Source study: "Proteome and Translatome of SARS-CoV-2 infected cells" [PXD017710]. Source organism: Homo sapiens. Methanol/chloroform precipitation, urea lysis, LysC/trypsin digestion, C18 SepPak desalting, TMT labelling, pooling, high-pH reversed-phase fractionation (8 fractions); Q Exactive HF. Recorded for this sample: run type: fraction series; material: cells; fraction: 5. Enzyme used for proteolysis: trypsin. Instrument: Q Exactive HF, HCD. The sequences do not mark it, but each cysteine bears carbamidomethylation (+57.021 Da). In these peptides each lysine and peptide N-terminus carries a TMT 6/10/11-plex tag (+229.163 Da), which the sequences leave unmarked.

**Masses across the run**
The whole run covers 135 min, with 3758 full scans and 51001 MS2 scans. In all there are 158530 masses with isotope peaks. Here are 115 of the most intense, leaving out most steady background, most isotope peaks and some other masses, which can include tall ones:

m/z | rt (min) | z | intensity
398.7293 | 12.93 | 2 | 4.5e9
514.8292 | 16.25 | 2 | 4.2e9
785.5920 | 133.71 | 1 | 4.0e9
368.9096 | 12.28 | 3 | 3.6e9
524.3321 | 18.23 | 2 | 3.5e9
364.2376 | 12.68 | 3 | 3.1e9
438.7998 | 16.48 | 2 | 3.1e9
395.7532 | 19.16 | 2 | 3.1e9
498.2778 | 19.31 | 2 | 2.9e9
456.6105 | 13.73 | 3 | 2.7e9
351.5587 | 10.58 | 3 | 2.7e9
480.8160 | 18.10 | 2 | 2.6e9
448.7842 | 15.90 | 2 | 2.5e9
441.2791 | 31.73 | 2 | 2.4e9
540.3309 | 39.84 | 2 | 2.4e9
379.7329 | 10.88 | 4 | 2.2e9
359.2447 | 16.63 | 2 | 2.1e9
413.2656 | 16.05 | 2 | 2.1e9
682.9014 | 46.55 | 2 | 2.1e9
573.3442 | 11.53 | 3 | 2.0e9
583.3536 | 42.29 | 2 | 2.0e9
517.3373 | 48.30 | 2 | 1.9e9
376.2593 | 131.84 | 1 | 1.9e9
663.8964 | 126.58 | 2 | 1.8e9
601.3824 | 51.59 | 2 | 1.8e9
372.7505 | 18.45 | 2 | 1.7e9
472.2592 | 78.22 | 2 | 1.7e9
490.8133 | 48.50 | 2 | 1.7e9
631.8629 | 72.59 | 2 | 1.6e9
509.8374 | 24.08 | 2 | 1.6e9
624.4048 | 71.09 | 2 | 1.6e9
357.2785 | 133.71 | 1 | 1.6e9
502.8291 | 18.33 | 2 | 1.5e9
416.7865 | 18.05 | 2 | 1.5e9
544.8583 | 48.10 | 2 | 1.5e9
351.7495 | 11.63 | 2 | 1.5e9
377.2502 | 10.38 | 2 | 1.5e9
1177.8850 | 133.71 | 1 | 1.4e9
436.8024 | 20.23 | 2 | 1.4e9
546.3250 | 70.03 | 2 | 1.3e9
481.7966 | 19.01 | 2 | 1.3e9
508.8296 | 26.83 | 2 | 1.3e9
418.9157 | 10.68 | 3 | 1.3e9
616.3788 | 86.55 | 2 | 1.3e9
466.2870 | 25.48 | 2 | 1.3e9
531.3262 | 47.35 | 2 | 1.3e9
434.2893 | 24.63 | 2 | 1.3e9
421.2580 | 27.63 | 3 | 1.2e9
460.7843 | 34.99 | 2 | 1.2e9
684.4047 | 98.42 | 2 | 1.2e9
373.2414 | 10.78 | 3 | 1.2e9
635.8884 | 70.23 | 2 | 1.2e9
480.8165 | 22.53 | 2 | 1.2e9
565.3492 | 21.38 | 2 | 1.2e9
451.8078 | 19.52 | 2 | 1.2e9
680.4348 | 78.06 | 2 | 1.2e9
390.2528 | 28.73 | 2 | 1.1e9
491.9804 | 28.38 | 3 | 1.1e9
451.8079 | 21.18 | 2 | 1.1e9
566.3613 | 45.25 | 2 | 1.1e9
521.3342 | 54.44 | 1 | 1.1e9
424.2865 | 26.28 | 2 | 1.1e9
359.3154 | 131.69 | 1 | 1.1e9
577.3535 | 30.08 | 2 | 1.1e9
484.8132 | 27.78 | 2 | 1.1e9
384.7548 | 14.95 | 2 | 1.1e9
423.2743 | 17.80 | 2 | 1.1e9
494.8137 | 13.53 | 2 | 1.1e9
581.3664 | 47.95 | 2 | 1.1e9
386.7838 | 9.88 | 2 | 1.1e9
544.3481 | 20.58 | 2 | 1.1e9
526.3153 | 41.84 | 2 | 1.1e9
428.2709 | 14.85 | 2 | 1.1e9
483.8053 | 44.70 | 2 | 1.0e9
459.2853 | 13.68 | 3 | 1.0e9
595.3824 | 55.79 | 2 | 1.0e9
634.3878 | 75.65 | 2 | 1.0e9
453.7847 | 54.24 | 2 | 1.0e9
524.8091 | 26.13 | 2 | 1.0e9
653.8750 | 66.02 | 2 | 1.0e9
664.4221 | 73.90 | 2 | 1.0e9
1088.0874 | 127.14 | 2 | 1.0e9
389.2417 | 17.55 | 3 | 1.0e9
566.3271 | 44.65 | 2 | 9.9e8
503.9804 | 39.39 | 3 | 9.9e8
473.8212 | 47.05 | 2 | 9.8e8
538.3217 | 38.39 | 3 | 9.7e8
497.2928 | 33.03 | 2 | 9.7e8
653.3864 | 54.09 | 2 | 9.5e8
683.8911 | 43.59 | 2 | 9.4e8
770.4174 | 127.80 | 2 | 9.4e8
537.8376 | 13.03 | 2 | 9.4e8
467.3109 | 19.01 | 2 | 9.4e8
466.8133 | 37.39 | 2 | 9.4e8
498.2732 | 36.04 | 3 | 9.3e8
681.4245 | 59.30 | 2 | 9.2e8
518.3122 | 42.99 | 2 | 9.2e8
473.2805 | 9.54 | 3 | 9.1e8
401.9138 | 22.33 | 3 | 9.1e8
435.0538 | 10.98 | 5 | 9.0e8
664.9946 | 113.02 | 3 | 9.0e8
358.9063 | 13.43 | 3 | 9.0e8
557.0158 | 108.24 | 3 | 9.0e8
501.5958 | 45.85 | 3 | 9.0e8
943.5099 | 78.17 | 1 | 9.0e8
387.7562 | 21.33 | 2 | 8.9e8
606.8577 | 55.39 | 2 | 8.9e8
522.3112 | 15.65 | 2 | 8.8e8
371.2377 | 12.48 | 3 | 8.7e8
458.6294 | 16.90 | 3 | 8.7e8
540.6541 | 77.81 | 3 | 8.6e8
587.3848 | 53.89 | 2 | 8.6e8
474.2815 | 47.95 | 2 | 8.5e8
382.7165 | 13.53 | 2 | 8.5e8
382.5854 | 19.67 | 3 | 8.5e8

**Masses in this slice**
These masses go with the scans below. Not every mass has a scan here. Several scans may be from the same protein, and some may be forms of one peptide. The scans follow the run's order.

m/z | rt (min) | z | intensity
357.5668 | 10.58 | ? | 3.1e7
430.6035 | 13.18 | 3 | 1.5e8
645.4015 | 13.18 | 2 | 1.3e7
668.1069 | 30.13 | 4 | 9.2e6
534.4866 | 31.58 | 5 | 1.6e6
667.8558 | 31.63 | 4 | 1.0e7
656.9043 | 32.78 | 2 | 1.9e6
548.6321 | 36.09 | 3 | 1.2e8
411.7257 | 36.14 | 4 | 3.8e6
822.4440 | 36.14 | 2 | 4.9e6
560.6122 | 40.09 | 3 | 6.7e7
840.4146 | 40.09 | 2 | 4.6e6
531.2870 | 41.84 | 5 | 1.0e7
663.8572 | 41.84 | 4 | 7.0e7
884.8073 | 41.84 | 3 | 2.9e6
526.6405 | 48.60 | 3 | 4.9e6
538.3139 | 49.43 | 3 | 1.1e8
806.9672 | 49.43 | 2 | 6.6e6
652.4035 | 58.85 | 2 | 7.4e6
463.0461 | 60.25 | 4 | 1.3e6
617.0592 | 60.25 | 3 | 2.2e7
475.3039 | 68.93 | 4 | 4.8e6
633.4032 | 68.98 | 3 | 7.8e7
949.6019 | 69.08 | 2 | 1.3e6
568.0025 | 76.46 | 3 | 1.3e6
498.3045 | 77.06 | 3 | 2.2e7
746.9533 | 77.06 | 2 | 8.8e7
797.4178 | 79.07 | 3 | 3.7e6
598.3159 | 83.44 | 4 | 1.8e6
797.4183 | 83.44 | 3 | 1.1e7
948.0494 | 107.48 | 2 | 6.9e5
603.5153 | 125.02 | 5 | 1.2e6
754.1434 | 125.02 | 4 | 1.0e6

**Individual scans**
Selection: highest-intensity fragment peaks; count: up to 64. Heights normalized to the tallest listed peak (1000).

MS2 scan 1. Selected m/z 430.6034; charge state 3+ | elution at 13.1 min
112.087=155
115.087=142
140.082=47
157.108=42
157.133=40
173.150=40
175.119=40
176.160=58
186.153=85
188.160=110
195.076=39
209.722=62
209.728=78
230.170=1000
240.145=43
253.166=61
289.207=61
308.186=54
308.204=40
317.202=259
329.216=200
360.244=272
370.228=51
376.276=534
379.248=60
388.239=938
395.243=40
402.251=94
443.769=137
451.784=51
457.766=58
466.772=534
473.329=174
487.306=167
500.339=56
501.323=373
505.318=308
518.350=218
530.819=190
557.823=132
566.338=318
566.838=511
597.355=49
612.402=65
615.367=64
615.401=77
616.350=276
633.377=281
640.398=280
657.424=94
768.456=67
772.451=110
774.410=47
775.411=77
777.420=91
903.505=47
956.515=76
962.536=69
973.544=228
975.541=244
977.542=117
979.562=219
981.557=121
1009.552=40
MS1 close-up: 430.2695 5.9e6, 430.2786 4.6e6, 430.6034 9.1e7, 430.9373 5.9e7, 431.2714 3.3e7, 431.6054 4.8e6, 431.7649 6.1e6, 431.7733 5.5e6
Assignment: SALRQEK
Certainty: confident
Other candidates: none
Protein: Catenin delta-1 (CTNND1, O60716)
Interpreted peaks: y1 at 376.276, y2 at 505.318, y2++ at 253.166, y3 at 633.377, y4++ at 395.243, y5++ at 451.784, y6++ at 487.306, b1 at 317.202, b2 at 388.239, b3 at 501.323, b4 at 657.424, b4++ at 329.216, b6++ at 457.766, y3-H2O at 615.367, y3-NH3 at 616.350, y3-H2O++ at 308.186, y4-NH3 at 772.451, b2-H2O at 370.228, b4-NH3 at 640.398, b5-NH3 at 768.456, a1 at 289.207, a2 at 360.244, a3 at 473.329, immonium R-NH3 at 112.087, tag ion at 230.170

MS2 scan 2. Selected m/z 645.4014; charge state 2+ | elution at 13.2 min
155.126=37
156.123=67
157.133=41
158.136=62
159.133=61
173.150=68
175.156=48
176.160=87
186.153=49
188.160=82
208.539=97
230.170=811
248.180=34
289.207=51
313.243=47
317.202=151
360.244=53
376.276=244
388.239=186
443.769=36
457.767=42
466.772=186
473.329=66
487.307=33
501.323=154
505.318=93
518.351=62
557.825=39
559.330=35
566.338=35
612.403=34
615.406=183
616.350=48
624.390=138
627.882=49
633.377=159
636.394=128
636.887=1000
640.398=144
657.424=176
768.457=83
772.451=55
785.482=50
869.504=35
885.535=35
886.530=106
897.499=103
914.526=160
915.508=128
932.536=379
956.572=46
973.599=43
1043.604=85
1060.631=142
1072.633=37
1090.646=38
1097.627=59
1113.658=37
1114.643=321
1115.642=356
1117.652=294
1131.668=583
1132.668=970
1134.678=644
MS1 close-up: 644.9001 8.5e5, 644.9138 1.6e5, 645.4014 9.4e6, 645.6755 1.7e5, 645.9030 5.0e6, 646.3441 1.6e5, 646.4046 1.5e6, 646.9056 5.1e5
Same neutral mass as scan 1, at another charge and at about the same time. Recurring here: that scan's b2, b3, b4, b6++, y1, y2, y3 and y6++.
Assignment: SALRQEK
Certainty: confident
Other candidates: none
Protein: Catenin delta-1 (CTNND1, O60716)
Interpreted peaks: y1 at 376.276, y2 at 505.318, y3 at 633.377, y6 at 973.599, y6++ at 487.307, b1 at 317.202, b2 at 388.239, b3 at 501.323, b4 at 657.424, b5 at 785.482, b6 at 914.526, b6++ at 457.767, y3-NH3 at 616.350, y4-NH3 at 772.451, y5-NH3 at 885.535, y6-NH3 at 956.572, b4-NH3 at 640.398, b5-NH3 at 768.457, b6-NH3 at 897.499, a1 at 289.207, a2 at 360.244, a3 at 473.329, a6 at 886.530, parent-H2O++ at 636.394, parent-NH3++ at 636.887, tag ion at 230.170

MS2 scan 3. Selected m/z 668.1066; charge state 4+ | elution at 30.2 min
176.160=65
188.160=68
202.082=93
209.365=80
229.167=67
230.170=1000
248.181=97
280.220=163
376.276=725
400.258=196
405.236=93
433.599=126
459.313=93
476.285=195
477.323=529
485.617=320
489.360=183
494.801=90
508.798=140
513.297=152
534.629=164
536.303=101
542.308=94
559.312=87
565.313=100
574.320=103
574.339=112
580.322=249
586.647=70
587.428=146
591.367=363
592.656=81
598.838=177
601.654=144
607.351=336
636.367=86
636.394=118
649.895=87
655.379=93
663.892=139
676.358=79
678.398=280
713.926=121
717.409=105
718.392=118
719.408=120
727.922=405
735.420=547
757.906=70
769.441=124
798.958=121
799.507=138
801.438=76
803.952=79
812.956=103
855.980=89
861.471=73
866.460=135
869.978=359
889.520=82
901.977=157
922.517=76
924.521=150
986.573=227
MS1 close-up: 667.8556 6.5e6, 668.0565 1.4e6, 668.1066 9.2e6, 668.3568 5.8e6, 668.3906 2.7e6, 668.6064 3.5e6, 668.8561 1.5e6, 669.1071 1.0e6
Assignment: KPDREEIQM(ox)SNMGSNTK via the M+1 peak
Certainty: confident
Other candidates: none
Protein: Catenin delta-1 (CTNND1, O60716)
Interpreted peaks: y1 at 376.276, y2 at 477.323, y3 at 591.367, y4 at 678.398, y5 at 735.420, y6 at 866.460, b1 at 587.428, b3 at 799.507, b3++ at 400.258, b6++ at 607.351, b6+++ at 405.236, b7++ at 663.892, b8++ at 727.922, b8+++ at 485.617, b9++ at 801.438, b9+++ at 534.629, b11++ at 901.977, b11+++ at 601.654, y2-H2O at 459.313, y3-NH3 at 574.339, y5-H2O at 717.409, y5-NH3 at 718.392, b6-NH3++ at 598.838, b7-NH3++ at 655.379, b8-NH3++ at 719.408, internal SN at 202.082, tag ion at 230.170

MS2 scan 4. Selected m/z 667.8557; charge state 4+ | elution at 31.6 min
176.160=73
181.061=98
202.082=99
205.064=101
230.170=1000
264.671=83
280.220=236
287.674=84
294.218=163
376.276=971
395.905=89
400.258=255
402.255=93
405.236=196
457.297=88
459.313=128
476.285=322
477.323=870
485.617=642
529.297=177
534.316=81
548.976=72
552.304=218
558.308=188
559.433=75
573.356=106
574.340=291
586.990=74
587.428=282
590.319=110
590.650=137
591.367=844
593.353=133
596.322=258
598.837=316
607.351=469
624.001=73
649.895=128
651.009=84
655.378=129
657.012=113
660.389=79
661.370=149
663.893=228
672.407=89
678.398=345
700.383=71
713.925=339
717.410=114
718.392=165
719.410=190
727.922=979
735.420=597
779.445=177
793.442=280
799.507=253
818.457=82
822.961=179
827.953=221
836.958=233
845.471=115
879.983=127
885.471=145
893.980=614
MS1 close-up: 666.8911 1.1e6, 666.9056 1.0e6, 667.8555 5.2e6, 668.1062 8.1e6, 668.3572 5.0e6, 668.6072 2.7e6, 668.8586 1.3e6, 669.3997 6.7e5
Assignment: KPDREEIQMSNM(ox)GSNTK
Certainty: confident
Other candidates: none
Protein: Catenin delta-1 (CTNND1, O60716)
Interpreted peaks: y1 at 376.276, y2 at 477.323, y3 at 591.367, y4 at 678.398, y5 at 735.420, b1 at 587.428, b1++ at 294.218, b3 at 799.507, b3++ at 400.258, b6++ at 607.351, b6+++ at 405.236, b7++ at 663.893, b8++ at 727.922, b8+++ at 485.617, b9++ at 793.442, b9+++ at 529.297, b10++ at 836.958, b10+++ at 558.308, b11++ at 893.980, b11+++ at 596.322, y2-H2O at 459.313, y3-H2O at 573.356, y3-NH3 at 574.340, y3-NH3++ at 287.674, y4-H2O at 660.389, y4-NH3 at 661.370, y5-H2O at 717.410, y5-NH3 at 718.392, y6-CH4SO at 818.457, b5-NH3++ at 534.316, b6-NH3++ at 598.837, b7-NH3++ at 655.378, b8-NH3++ at 719.410, b10-H2O++ at 827.953, b11-NH3++ at 885.471, a1 at 559.433, internal SN at 202.082, internal M(ox)G at 205.064, tag ion at 230.170

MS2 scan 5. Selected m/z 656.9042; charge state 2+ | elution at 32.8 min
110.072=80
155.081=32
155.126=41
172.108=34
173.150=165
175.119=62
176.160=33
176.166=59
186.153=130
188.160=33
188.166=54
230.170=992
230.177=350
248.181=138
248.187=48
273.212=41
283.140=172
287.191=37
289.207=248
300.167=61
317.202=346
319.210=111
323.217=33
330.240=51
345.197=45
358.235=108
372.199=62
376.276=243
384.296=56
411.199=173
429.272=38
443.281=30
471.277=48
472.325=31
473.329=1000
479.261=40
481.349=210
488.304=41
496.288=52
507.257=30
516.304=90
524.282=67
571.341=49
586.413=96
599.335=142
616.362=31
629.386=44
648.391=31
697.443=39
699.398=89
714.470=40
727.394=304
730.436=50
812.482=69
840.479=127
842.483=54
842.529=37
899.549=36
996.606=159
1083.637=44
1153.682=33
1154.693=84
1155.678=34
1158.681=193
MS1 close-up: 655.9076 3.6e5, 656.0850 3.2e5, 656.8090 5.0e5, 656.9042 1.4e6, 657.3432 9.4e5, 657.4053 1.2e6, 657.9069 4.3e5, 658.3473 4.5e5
Assignment: SPGQQLPK
Certainty: confident
Other candidates: none
Protein: SH3 and cysteine-rich domain-containing protein 2 (STAC2, Q6ZMT1)
Interpreted peaks: y1 at 376.276, y2 at 473.329, y3 at 586.413, y4 at 714.470, y5 at 842.529, y6 at 899.549, y7 at 996.606, b1 at 317.202, b3 at 471.277, b4 at 599.335, b5 at 727.394, b6 at 840.479, y4-NH3 at 697.443, a1 at 289.207, a3 at 443.281, a4 at 571.341, a5 at 699.398, a6 at 812.482, parent-NH3++ at 648.391, internal PGQ at 283.140, internal PGQQ at 411.199, internal PGQQL at 524.282, tag ion at 230.170

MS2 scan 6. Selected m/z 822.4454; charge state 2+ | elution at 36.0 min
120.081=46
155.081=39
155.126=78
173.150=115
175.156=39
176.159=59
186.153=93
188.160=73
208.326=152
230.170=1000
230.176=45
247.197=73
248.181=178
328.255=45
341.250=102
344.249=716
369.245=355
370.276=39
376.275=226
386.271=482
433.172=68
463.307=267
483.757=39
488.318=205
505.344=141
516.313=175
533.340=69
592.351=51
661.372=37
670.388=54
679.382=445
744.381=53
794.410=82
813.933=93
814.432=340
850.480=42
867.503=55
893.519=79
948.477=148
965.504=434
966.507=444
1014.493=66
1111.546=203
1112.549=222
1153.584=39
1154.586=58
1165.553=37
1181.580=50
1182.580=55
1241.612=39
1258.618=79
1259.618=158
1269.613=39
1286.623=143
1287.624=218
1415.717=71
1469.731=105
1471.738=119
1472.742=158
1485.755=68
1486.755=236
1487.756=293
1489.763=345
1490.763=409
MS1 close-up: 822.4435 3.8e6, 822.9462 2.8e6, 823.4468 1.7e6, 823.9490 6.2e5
Assignment: RFPGYDSESK
Certainty: confident
Other candidates: none
Protein: Large ribosomal subunit protein uL18 (RPL5, P46777)
Interpreted peaks: y1 at 376.275, y2 at 463.307, y3 at 592.351, y4 at 679.382, y5 at 794.410, y7 at 1014.493, y8 at 1111.546, y9 at 1258.618, b1 at 386.271, b2 at 533.340, b5 at 850.480, b6 at 965.504, b8 at 1181.580, y4-H2O at 661.372, b2-NH3 at 516.313, b4-NH3 at 670.388, b6-NH3 at 948.477, a2 at 505.344, a8 at 1153.584, parent-NH3++ at 813.933, internal PGYD at 433.172, immonium F at 120.081, tag ion at 230.170, b6 iso1 at 966.507, y8 iso1 at 1112.549, b8 iso1 at 1182.580

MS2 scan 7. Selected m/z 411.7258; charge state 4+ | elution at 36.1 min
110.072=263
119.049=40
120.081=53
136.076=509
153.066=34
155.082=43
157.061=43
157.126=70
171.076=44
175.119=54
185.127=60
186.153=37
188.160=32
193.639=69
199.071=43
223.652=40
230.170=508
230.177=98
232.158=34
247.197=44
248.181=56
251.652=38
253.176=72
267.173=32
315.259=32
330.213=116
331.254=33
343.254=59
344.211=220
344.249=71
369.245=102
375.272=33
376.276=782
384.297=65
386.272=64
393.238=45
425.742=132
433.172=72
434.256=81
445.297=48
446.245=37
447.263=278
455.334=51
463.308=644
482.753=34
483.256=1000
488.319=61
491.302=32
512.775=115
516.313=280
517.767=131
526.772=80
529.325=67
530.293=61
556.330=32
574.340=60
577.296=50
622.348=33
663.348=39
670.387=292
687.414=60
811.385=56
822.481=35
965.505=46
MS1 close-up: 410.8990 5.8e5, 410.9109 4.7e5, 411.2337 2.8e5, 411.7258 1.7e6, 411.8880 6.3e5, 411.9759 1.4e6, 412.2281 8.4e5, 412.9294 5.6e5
The same neutral mass as scan 6, in a different charge state and at about the same time. Shared peaks include scan 6's b1, b6, y1 and y2.
Assignment: RFPGYDSESK
Certainty: confident
Other candidates: none
Protein: Large ribosomal subunit protein uL18 (RPL5, P46777)
Interpreted peaks: y1 at 376.276, y2 at 463.308, y2++ at 232.158, b1 at 386.272, b1++ at 193.639, b2++ at 267.173, b4 at 687.414, b4++ at 344.211, b5++ at 425.742, b6 at 965.505, b6++ at 483.256, b7++ at 526.772, y2-H2O at 445.297, y3-H2O at 574.340, b2-NH3 at 516.313, b4-NH3 at 670.387, b7-H2O++ at 517.767, internal PG at 155.082, internal PGYD at 433.172, immonium F at 120.081, immonium Y at 136.076, tag ion at 230.170

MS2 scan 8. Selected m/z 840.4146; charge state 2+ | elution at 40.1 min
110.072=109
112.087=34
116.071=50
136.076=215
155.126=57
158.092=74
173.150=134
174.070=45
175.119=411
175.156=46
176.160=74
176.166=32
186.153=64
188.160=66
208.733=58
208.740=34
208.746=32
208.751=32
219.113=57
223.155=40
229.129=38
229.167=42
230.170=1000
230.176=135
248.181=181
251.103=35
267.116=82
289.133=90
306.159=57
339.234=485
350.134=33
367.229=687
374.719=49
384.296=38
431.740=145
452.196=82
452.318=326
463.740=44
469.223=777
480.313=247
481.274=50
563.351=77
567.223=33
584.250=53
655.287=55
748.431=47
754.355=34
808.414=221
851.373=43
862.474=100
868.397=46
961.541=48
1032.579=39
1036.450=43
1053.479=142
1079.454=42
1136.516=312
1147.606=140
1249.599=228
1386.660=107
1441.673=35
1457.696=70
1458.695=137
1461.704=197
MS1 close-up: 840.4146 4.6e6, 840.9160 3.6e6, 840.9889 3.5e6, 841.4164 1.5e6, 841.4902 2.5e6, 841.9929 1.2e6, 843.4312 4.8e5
Assignment: HIM(ox)GQNVADYMR
Certainty: confident
Other candidates: none
Protein: Large ribosomal subunit protein uL18 (RPL5, P46777)
Interpreted peaks: y1 at 175.119, y2 at 306.159, y3 at 469.223, y4 at 584.250, y5 at 655.287, y6 at 754.355, y7 at 868.397, y9 at 1053.479, b1 at 367.229, b2 at 480.313, b6++ at 463.740, y1-NH3 at 158.092, y2-NH3 at 289.133, y3-NH3 at 452.196, y4-NH3 at 567.223, y7-NH3 at 851.373, y9-NH3 at 1036.450, y10-CH4SO at 1136.516, y11-CH4SO at 1249.599, b3-CH4SO at 563.351, b5-CH4SO at 748.431, b6-CH4SO at 862.474, b7-CH4SO at 961.541, b8-CH4SO at 1032.579, b9-CH4SO at 1147.606, a1 at 339.234, a2 at 452.318, parent-CH4SO++ at 808.414, internal ADY at 350.134, immonium H at 110.072, immonium R-NH3 at 112.087, immonium Y at 136.076, tag ion at 230.170

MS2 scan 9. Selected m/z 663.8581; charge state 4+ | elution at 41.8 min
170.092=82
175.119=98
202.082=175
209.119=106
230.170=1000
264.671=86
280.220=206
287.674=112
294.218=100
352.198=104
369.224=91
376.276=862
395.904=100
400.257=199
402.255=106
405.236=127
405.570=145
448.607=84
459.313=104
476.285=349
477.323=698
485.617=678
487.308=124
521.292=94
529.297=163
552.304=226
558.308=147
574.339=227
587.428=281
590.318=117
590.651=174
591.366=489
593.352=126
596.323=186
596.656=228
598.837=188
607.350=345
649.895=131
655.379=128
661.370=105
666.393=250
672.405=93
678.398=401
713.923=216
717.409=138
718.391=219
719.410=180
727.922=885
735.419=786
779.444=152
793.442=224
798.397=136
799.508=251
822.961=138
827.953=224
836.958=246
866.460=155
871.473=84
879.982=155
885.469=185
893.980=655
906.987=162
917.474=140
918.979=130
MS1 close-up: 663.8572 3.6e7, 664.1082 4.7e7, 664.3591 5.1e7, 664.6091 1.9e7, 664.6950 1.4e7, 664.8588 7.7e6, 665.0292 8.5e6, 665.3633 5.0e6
Compared with scan 4, this peptide measures about 15.99 Da lighter. The peaks in common include that scan's b10+++, b11++, b11+++, y1, y2, y3, y4 and y5.
Assignment: KPDREEIQMSNMGSNTK
Certainty: confident
Other candidates: none
Protein: Catenin delta-1 (CTNND1, O60716)
Interpreted peaks: y1 at 376.276, y2 at 477.323, y3 at 591.366, y4 at 678.398, y5 at 735.419, y6 at 866.460, b1 at 587.428, b1++ at 294.218, b3 at 799.508, b3++ at 400.257, b6++ at 607.350, b6+++ at 405.236, b8++ at 727.922, b8+++ at 485.617, b9++ at 793.442, b9+++ at 529.297, b10++ at 836.958, b10+++ at 558.308, b11++ at 893.980, b11+++ at 596.323, y2-H2O at 459.313, y3-NH3 at 574.339, y3-NH3++ at 287.674, y4-NH3 at 661.370, y5-H2O at 717.409, y5-NH3 at 718.391, b6-NH3++ at 598.837, b7-NH3++ at 655.379, b8-NH3++ at 719.410, b10-H2O++ at 827.953, b11-NH3++ at 885.469, internal SN at 202.082, tag ion at 230.170, b6+++ iso1 at 405.570, b11+++ iso1 at 596.656

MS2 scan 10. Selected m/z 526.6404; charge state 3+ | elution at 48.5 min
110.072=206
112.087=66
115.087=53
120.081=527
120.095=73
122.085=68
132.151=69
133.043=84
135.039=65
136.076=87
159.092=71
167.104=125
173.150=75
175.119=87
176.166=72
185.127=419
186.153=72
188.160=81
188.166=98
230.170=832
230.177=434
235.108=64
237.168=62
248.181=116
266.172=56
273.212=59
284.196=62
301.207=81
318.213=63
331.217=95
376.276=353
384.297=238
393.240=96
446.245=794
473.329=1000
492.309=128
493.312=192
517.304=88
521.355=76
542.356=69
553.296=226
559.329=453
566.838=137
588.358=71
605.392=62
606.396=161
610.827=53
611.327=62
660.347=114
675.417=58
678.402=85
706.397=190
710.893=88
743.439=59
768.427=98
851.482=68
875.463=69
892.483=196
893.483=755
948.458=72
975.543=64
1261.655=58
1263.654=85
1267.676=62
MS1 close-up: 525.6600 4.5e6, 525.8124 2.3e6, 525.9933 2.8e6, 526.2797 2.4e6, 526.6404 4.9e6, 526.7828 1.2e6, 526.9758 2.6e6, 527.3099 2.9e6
Assignment: TDLFQRDPK
Certainty: confident
Other candidates: none
Protein: GPI-anchor transamidase (PIGK, Q92643)
Interpreted peaks: y1 at 376.276, y2 at 473.329, y2++ at 237.168, y3 at 588.358, y7++ at 566.838, b1 at 331.217, b2 at 446.245, b3 at 559.329, b4 at 706.397, b7++ at 553.296, a4 at 678.402, immonium R-NH3 at 112.087, immonium F at 120.081, tag ion at 230.170

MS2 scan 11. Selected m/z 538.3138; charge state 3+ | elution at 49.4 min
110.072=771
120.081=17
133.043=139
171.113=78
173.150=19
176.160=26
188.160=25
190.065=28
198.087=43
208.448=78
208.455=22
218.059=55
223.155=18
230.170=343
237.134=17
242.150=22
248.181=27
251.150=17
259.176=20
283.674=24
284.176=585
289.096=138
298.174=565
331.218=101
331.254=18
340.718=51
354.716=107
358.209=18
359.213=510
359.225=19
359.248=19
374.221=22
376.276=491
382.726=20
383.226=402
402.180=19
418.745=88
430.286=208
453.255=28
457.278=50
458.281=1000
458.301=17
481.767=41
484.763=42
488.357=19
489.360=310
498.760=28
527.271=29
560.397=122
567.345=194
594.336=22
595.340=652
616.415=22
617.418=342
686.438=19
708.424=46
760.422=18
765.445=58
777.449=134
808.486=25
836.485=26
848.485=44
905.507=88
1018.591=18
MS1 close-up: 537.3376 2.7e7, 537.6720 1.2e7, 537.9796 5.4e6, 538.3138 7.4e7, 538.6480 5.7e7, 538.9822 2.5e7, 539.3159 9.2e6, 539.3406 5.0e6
Assignment: EVHLGACGALK
Certainty: confident
Other candidates: none
Protein: Catenin delta-1 (CTNND1, O60716)
Interpreted peaks: y1 at 376.276, y2 at 489.360, y3 at 560.397, y4 at 617.418, y5 at 777.449, y6 at 848.485, y7 at 905.507, y7++ at 453.255, y8 at 1018.591, b1 at 359.213, b2 at 458.281, b3 at 595.340, b3++ at 298.174, b4 at 708.424, b4++ at 354.716, b5 at 765.445, b5++ at 383.226, b6 at 836.485, b6++ at 418.745, b7++ at 498.760, b8++ at 527.271, y1-NH3 at 359.248, y5-NH3 at 760.422, b5-H2O++ at 374.221, a1 at 331.218, a2 at 430.286, a3 at 567.345, a6 at 808.486, internal LG at 171.113, internal CG-CO at 190.065, internal CG at 218.059, internal HL-CO at 223.155, internal VH at 237.134, internal LGA at 242.150, internal HL at 251.150, internal GAC at 289.096, internal LGAC at 402.180, immonium H at 110.072, immonium C(cam) at 133.043, tag ion at 230.170

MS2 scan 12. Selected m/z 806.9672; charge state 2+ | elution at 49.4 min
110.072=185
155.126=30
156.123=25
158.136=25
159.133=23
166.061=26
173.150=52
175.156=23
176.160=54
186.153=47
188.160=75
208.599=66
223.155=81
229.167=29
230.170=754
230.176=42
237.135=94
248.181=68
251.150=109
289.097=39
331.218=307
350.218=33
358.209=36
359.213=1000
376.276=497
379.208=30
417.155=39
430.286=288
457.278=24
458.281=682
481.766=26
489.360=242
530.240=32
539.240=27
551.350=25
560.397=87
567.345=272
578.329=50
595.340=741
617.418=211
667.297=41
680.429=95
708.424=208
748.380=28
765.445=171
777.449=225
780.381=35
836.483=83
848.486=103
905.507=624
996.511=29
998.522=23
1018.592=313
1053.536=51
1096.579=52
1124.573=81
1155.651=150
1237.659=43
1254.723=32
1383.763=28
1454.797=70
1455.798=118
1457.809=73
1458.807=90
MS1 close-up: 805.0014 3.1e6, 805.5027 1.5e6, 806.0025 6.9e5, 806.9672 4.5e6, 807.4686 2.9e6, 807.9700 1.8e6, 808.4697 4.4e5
Same neutral mass as scan 11, at another charge and at about the same time. The peaks in common include that scan's y1, y2, y3, y4, y5, y6, y7 and y8.
Assignment: EVHLGACGALK
Certainty: confident
Other candidates: none
Protein: Catenin delta-1 (CTNND1, O60716)
Interpreted peaks: y1 at 376.276, y2 at 489.360, y3 at 560.397, y4 at 617.418, y5 at 777.449, y6 at 848.486, y7 at 905.507, y8 at 1018.592, y9 at 1155.651, y9++ at 578.329, y10 at 1254.723, b1 at 359.213, b2 at 458.281, b3 at 595.340, b4 at 708.424, b5 at 765.445, b6 at 836.483, b7 at 996.511, b8 at 1053.536, b9 at 1124.573, b10 at 1237.659, a1 at 331.218, a2 at 430.286, a3 at 567.345, a4 at 680.429, a9 at 1096.579, internal HL-CO at 223.155, internal VH at 237.135, internal HL at 251.150, internal GAC at 289.097, internal VHL at 350.218, internal HLGA at 379.208, immonium H at 110.072, tag ion at 230.170

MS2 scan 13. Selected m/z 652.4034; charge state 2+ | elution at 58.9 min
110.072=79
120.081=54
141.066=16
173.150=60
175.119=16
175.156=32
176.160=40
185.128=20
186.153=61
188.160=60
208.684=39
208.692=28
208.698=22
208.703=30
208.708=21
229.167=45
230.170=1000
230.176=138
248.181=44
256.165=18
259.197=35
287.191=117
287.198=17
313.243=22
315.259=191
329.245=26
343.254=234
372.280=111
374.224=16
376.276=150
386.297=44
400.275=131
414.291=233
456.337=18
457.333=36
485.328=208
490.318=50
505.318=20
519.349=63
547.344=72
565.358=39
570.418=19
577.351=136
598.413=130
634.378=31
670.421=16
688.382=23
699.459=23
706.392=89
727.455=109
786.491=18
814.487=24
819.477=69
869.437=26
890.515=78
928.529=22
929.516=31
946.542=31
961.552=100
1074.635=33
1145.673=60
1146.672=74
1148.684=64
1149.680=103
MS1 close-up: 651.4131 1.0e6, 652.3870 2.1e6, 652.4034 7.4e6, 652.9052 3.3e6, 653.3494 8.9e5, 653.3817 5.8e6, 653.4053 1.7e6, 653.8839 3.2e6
Assignment: LAALESNK
Certainty: confident
Other candidates: none
Protein: Serine/threonine-protein kinase tousled-like 1 (TLK1, Q9UKI8)
Interpreted peaks: y1 at 376.276, y2 at 490.318, y3 at 577.351, y4 at 706.392, y5 at 819.477, y6 at 890.515, y7 at 961.552, b1 at 343.254, b2 at 414.291, b3 at 485.328, b4 at 598.413, b5 at 727.455, b6 at 814.487, b7 at 928.529, y4-H2O at 688.382, a1 at 315.259, a2 at 386.297, a3 at 457.333, a4 at 570.418, a5 at 699.459, a6 at 786.491, internal AAL at 256.165, tag ion at 230.170

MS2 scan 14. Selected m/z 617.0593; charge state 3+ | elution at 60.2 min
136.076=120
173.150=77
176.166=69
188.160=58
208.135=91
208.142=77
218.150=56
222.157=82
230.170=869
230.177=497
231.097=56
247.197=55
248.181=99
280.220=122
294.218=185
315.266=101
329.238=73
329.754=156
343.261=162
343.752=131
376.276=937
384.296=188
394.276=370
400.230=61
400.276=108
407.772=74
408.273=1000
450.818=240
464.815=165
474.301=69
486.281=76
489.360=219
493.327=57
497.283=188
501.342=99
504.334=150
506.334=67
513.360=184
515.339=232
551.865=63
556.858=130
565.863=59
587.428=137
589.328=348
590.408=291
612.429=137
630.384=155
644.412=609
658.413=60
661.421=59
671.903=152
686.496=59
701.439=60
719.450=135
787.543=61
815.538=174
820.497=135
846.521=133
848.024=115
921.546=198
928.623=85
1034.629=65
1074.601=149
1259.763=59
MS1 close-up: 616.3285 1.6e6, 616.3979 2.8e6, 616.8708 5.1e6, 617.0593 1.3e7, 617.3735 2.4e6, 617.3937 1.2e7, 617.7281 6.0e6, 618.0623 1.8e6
Assignment: KVEITTETIK
Certainty: confident
Other candidates: none
Protein: GPI-anchor transamidase (PIGK, Q92643)
Interpreted peaks: y1 at 376.276, y2 at 489.360, y3 at 590.408, y4 at 719.450, y5 at 820.497, y6 at 921.546, y7 at 1034.629, b1 at 587.428, b1++ at 294.218, b2 at 686.496, b2++ at 343.752, b3 at 815.538, b3++ at 408.273, b4 at 928.623, b4++ at 464.815, b5++ at 515.339, b6++ at 565.863, b7 at 1259.763, b7++ at 630.384, y4-H2O at 701.439, b5-H2O++ at 506.334, b6-H2O++ at 556.858, b8-H2O++ at 671.903, a3 at 787.543, internal TE at 231.097, tag ion at 230.170
Apparently also in the isolation window: VALVYGQM(ox)NEPPGAR (3+), giving y4 at 400.230, b2 at 400.276, y5 at 497.283, b3 at 513.360, b4 at 612.429

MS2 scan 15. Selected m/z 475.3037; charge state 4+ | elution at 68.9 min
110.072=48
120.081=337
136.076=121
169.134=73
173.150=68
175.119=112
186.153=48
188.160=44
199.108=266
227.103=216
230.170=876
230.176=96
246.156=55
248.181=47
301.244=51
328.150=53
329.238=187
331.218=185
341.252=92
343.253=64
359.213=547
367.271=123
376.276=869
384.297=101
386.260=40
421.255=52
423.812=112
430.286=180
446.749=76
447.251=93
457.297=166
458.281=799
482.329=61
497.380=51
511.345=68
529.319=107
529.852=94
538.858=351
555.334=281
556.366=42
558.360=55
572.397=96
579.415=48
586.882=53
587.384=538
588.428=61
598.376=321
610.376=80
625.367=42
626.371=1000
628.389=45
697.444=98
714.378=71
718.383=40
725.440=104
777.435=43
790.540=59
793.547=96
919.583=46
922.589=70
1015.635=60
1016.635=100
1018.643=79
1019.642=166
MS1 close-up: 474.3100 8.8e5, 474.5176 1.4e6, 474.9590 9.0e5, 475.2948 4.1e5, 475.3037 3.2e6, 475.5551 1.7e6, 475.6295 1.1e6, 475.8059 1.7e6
Assignment: EVPAVPETLKK
Certainty: confident
Other candidates: none
Protein: Large ribosomal subunit protein uL30 (RPL7, P18124)
Interpreted peaks: y1 at 376.276, y2++ at 367.271, y3++ at 423.812, y5++ at 538.858, y6++ at 587.384, b1 at 359.213, b2 at 458.281, b3 at 555.334, b4 at 626.371, b5 at 725.440, y5-H2O++ at 529.852, a1 at 331.218, a2 at 430.286, a4 at 598.376, a5 at 697.444, internal PE-CO at 199.108, internal PE at 227.103, internal PET at 328.150, internal TLK at 572.397, tag ion at 230.170

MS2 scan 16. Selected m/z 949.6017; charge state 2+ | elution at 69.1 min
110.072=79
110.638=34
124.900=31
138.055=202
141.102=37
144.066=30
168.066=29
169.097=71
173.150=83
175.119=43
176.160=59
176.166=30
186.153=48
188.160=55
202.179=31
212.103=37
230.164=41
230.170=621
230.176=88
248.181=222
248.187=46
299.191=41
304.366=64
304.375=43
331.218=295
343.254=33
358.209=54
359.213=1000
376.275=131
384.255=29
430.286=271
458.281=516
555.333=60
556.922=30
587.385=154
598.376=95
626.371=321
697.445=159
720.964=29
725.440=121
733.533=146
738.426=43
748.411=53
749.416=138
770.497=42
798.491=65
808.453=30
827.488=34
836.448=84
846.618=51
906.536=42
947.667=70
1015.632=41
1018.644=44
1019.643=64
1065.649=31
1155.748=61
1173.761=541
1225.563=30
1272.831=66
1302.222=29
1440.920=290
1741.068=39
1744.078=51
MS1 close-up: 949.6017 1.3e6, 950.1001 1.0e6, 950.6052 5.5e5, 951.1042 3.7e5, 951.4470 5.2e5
Same neutral mass as scan 15, at another charge and at about the same time. Recurring here: scan 15's b1, b2, b3, b4, b5, y1 and y6++.
Assignment: EVPAVPETLKK
Certainty: confident
Other candidates: none
Protein: Large ribosomal subunit protein uL30 (RPL7, P18124)
Interpreted peaks: y1 at 376.275, y2 at 733.533, y3 at 846.618, y4 at 947.667, y6 at 1173.761, y6++ at 587.385, y7 at 1272.831, y9 at 1440.920, y9++ at 720.964, y10++ at 770.497, b1 at 359.213, b2 at 458.281, b3 at 555.333, b4 at 626.371, b5 at 725.440, y6-H2O at 1155.748, a1 at 331.218, a2 at 430.286, a4 at 598.376, a5 at 697.445, internal PA-CO at 141.102, internal PA at 169.097, internal PETLK at 798.491, tag ion at 230.170

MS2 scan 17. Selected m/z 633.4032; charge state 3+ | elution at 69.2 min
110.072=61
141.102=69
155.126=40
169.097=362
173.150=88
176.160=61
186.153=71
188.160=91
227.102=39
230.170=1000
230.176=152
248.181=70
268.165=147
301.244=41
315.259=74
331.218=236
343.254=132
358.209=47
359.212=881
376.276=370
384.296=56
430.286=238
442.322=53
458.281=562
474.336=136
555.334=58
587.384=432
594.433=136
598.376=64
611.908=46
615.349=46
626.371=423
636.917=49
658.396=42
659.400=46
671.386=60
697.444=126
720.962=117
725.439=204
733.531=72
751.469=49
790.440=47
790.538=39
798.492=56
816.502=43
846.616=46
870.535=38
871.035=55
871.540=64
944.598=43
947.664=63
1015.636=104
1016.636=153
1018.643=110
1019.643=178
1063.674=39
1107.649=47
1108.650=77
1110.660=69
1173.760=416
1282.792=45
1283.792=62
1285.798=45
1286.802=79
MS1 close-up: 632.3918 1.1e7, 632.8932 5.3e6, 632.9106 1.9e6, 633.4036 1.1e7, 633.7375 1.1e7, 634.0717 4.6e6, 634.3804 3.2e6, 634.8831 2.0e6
The same neutral mass as scan 16, in a different charge state and at about the same time. The peaks in common include that scan's b5, y1, y2, y3, y4, y6, y6++ and y9++.
Assignment: EVPAVPETLKK
Certainty: confident
Other candidates: none
Protein: Large ribosomal subunit protein uL30 (RPL7, P18124)
Interpreted peaks: y1 at 376.276, y2 at 733.531, y3 at 846.616, y4 at 947.664, y4++ at 474.336, y6 at 1173.760, y6++ at 587.384, y7++ at 636.917, y9++ at 720.962, b1 at 359.212, b2 at 458.281, b3 at 555.334, b4 at 626.371, b5 at 725.439, a1 at 331.218, a2 at 430.286, a4 at 598.376, a5 at 697.444, internal PA-CO at 141.102, internal PA at 169.097, internal PE at 227.102, internal VPA at 268.165, internal PETLK at 798.492, tag ion at 230.170

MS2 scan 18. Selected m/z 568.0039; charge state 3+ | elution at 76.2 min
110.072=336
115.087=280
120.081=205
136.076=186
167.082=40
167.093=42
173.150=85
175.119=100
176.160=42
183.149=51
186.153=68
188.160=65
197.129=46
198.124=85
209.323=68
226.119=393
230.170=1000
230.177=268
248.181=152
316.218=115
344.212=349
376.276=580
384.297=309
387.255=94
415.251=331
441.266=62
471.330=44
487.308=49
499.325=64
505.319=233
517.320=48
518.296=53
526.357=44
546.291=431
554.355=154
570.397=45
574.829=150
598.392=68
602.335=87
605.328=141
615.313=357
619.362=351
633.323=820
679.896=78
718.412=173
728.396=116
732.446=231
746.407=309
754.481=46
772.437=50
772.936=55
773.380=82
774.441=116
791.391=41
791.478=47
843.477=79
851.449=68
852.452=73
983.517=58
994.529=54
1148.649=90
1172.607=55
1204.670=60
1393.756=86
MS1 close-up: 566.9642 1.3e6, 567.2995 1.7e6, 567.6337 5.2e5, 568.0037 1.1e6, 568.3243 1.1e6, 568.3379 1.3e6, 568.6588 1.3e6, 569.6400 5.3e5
Assignment: unidentified

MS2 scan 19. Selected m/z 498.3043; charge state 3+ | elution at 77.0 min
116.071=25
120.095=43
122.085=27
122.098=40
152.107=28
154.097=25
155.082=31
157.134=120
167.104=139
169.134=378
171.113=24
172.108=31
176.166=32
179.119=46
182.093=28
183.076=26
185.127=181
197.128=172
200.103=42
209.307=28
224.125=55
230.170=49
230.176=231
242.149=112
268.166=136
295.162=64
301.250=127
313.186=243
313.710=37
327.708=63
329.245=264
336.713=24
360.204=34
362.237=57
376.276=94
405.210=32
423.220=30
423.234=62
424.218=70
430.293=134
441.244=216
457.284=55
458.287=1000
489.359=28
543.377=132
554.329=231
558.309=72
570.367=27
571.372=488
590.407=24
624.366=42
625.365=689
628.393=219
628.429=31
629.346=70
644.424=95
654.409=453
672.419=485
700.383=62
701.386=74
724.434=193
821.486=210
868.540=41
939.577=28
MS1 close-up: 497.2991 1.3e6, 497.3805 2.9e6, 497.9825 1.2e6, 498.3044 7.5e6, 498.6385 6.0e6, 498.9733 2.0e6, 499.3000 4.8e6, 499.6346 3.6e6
Assignment: VEITTETIK via the M+1 peak
Certainty: fairly confident
Other candidates: none
Protein: GPI-anchor transamidase (PIGK, Q92643)
Interpreted peaks: y1 at 376.276, y2 at 489.359, y3 at 590.407, b1 at 329.245, b2 at 458.287, b3 at 571.372, b4 at 672.419, b4-H2O at 654.409, a1 at 301.250, a2 at 430.293, a3 at 543.377, a4 at 644.424, tag ion at 230.170

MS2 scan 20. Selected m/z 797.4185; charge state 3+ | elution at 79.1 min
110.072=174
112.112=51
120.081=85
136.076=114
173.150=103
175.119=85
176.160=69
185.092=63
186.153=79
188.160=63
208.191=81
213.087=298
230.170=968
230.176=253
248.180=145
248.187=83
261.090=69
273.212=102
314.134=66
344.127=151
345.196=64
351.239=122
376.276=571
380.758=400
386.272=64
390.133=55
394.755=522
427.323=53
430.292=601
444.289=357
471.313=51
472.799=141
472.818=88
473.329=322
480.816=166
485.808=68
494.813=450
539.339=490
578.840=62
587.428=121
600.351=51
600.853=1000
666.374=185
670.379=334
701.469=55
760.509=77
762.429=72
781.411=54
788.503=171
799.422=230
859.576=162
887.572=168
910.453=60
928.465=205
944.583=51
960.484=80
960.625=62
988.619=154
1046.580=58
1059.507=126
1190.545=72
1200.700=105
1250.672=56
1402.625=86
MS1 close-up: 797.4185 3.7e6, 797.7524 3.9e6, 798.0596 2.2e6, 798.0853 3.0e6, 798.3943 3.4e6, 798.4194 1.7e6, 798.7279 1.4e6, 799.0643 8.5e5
Assignment: KNSVTPDMMEEMYK
Certainty: confident
Other candidates: none
Protein: Large ribosomal subunit protein uL18 (RPL5, P46777)
Interpreted peaks: y1 at 376.276, y2 at 539.339, y3 at 670.379, y4 at 799.422, y5 at 928.465, y6 at 1059.507, y7 at 1190.545, y9 at 1402.625, b1 at 587.428, b2 at 701.469, b2++ at 351.239, b3 at 788.503, b3++ at 394.755, b4 at 887.572, b4++ at 444.289, b5 at 988.619, b5++ at 494.813, b7 at 1200.700, b7++ at 600.853, b8++ at 666.374, y4-H2O at 781.411, y5-H2O at 910.453, b5-H2O++ at 485.808, a3 at 760.509, a4 at 859.576, a5 at 960.625, internal PD-CO at 185.092, internal PD at 213.087, internal ME at 261.090, internal TPD at 314.134, internal PDM at 344.127, internal MEE at 390.133, immonium Y at 136.076, tag ion at 230.170

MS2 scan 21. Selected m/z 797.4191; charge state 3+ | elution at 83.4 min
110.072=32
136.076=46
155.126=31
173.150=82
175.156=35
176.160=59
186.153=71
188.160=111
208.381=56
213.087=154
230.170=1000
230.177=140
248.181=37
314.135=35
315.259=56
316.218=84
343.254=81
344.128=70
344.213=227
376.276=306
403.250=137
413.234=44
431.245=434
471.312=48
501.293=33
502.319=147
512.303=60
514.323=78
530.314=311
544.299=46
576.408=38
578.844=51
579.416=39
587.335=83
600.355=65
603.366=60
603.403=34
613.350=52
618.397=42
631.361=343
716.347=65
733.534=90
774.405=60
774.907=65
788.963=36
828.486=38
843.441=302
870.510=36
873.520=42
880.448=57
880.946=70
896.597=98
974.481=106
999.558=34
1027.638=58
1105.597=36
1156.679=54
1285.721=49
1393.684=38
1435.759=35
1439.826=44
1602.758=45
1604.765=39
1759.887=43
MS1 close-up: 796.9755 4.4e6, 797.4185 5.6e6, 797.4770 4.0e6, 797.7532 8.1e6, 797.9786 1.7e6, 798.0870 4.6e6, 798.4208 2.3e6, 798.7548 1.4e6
Assignment: NSVTPDMMEEMYKK
Certainty: confident
Other candidates: none
Protein: Large ribosomal subunit protein uL18 (RPL5, P46777)
Interpreted peaks: y1 at 376.276, y2 at 733.534, y3 at 896.597, y4 at 1027.638, y4++ at 514.323, y5 at 1156.679, y5++ at 578.844, y6 at 1285.721, y8++ at 774.405, y10 at 1759.887, y10++ at 880.448, b1 at 344.213, b2 at 431.245, b3 at 530.314, b4 at 631.361, b6 at 843.441, b7 at 974.481, b2-H2O at 413.234, b3-H2O at 512.303, b4-H2O at 613.350, a1 at 316.218, a2 at 403.250, a3 at 502.319, a4 at 603.366, internal PD at 213.087, internal TPD at 314.135, internal PDM at 344.128, immonium Y at 136.076, tag ion at 230.170, y8++ iso1 at 774.907, y10++ iso1 at 880.946

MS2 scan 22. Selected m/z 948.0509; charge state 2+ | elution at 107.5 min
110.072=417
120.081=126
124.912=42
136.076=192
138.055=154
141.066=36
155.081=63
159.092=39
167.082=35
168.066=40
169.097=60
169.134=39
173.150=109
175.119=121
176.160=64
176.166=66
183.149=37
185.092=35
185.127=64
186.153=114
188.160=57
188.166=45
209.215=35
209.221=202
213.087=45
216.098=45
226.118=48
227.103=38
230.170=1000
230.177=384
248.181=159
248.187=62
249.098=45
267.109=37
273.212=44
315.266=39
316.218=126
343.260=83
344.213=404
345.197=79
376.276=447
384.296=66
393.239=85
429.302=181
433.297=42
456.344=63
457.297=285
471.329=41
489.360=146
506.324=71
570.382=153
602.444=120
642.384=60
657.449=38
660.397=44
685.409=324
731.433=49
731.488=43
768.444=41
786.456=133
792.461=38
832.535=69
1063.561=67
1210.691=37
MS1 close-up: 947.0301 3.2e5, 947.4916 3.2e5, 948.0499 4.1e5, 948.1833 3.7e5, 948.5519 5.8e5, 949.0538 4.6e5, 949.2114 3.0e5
Assignment: NLLDTYNTELLK
Certainty: confident
Other candidates: none
Protein: Histone-lysine N-methyltransferase 2A (KMT2A, Q03164)
Interpreted peaks: y1 at 376.276, y2 at 489.360, y3 at 602.444, y4 at 731.488, y5 at 832.535, y8 at 1210.691, b1 at 344.213, b2 at 457.297, b3 at 570.382, b4 at 685.409, b5 at 786.456, b7 at 1063.561, b5-H2O at 768.444, a1 at 316.218, a2 at 429.302, immonium Y at 136.076, tag ion at 230.170

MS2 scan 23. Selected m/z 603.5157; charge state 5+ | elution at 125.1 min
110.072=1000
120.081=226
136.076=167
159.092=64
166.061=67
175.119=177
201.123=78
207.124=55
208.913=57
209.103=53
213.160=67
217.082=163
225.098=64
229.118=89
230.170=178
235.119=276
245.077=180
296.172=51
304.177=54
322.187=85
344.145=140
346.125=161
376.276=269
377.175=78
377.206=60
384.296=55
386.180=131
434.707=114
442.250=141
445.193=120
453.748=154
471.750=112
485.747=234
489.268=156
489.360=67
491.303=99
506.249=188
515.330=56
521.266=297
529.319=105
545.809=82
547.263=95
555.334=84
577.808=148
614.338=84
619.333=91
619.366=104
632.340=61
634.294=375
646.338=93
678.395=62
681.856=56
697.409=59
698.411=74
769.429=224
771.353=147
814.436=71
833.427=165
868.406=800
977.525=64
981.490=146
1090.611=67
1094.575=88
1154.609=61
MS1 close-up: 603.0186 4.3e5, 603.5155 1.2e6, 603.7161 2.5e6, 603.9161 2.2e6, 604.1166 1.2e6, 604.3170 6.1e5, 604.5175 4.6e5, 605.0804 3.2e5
Assignment: M(ox)EIVDHALHALTDEVIIPHSGWER
Certainty: confident
Other candidates: none
Protein: Catenin delta-1 (CTNND1, O60716)
Interpreted peaks: y1 at 175.119, y4 at 547.263, y5 at 634.294, y6 at 771.353, y6++ at 386.180, y7 at 868.406, y7++ at 434.707, y8 at 981.490, y9 at 1094.575, b1 at 377.206, b2 at 506.249, b3 at 619.333, b5 at 833.427, b6++ at 485.747, b7++ at 521.266, b8 at 1154.609, b8++ at 577.808, b9++ at 646.338, b10++ at 681.856, y6-H2O++ at 377.175, b2-CH4SO at 442.250, b3-CH4SO at 555.334, b5-CH4SO at 769.429, b7-CH4SO at 977.525, b8-CH4SO at 1090.611, internal EV-CO at 201.123, internal PH-CO at 207.124, internal HA at 209.103, internal IV at 213.160, internal TD at 217.082, internal HS at 225.098, internal EV at 229.118, internal PH at 235.119, internal DE at 245.077, internal HAL at 322.187, internal DEV at 344.145, internal TDE at 346.125, internal TDEV at 445.193, immonium H at 110.072, immonium W at 159.092, tag ion at 230.170

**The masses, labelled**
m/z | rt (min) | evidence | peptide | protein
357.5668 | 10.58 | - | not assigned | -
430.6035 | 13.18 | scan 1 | SALRQEK | CTNND1
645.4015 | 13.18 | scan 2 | SALRQEK | CTNND1
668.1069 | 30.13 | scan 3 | KPDREEIQM(ox)SNMGSNTK via the M+1 peak | CTNND1
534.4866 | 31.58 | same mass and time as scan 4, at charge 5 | KPDREEIQMSNM(ox)GSNTK | CTNND1
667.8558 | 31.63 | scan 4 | KPDREEIQMSNM(ox)GSNTK | CTNND1
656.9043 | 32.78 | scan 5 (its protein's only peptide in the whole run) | SPGQQLPK | STAC2 (rests on one peptide)
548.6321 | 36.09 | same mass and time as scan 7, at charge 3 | RFPGYDSESK | RPL5
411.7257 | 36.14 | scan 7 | RFPGYDSESK | RPL5
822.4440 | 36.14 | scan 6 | RFPGYDSESK | RPL5
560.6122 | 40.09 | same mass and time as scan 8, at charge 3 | HIM(ox)GQNVADYMR | RPL5
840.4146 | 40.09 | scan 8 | HIM(ox)GQNVADYMR | RPL5
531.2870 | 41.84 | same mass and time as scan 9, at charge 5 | KPDREEIQMSNMGSNTK | CTNND1
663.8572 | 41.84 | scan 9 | KPDREEIQMSNMGSNTK | CTNND1
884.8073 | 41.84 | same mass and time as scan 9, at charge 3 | KPDREEIQMSNMGSNTK | CTNND1
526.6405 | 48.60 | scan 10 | TDLFQRDPK | PIGK
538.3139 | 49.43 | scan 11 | EVHLGACGALK | CTNND1
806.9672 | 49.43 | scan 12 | EVHLGACGALK | CTNND1
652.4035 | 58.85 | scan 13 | LAALESNK | TLK1
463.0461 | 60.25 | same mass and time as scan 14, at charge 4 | KVEITTETIK | PIGK
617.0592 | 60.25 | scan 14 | KVEITTETIK | PIGK
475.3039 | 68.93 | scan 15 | EVPAVPETLKK | RPL7
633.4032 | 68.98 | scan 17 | EVPAVPETLKK | RPL7
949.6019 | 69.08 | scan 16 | EVPAVPETLKK | RPL7
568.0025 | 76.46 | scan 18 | not assigned | -
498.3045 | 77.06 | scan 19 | VEITTETIK via the M+1 peak | PIGK
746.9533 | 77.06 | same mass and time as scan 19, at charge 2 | VEITTETIK via the M+1 peak | PIGK
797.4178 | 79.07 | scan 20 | KNSVTPDMMEEMYK | RPL5
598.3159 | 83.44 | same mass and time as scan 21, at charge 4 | NSVTPDMMEEMYKK | RPL5
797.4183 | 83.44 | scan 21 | NSVTPDMMEEMYKK | RPL5
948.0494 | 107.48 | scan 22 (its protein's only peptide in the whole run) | NLLDTYNTELLK | KMT2A (rests on one peptide)
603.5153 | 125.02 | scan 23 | M(ox)EIVDHALHALTDEVIIPHSGWER | CTNND1
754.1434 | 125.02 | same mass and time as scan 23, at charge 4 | M(ox)EIVDHALHALTDEVIIPHSGWER | CTNND1

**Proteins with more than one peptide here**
- Scans 1, 2, 3, 4, 9, 11, 12 and 23: 4 peptides of Catenin delta-1 (CTNND1, O60716). These scans cover residues 423-433, 487-510, 704-710 and 882-898 of its 968 residues.
- Scans 6, 7, 8, 20 and 21: 4 peptides of Large ribosomal subunit protein uL18 (RPL5, P46777). These scans cover residues 179-188, 198-209 and 228-242 of its 297 residues.
- Scans 10, 14 and 19: 3 peptides of GPI-anchor transamidase (PIGK, Q92643). These scans cover residues 288-296 and 309-318 of its 395 residues.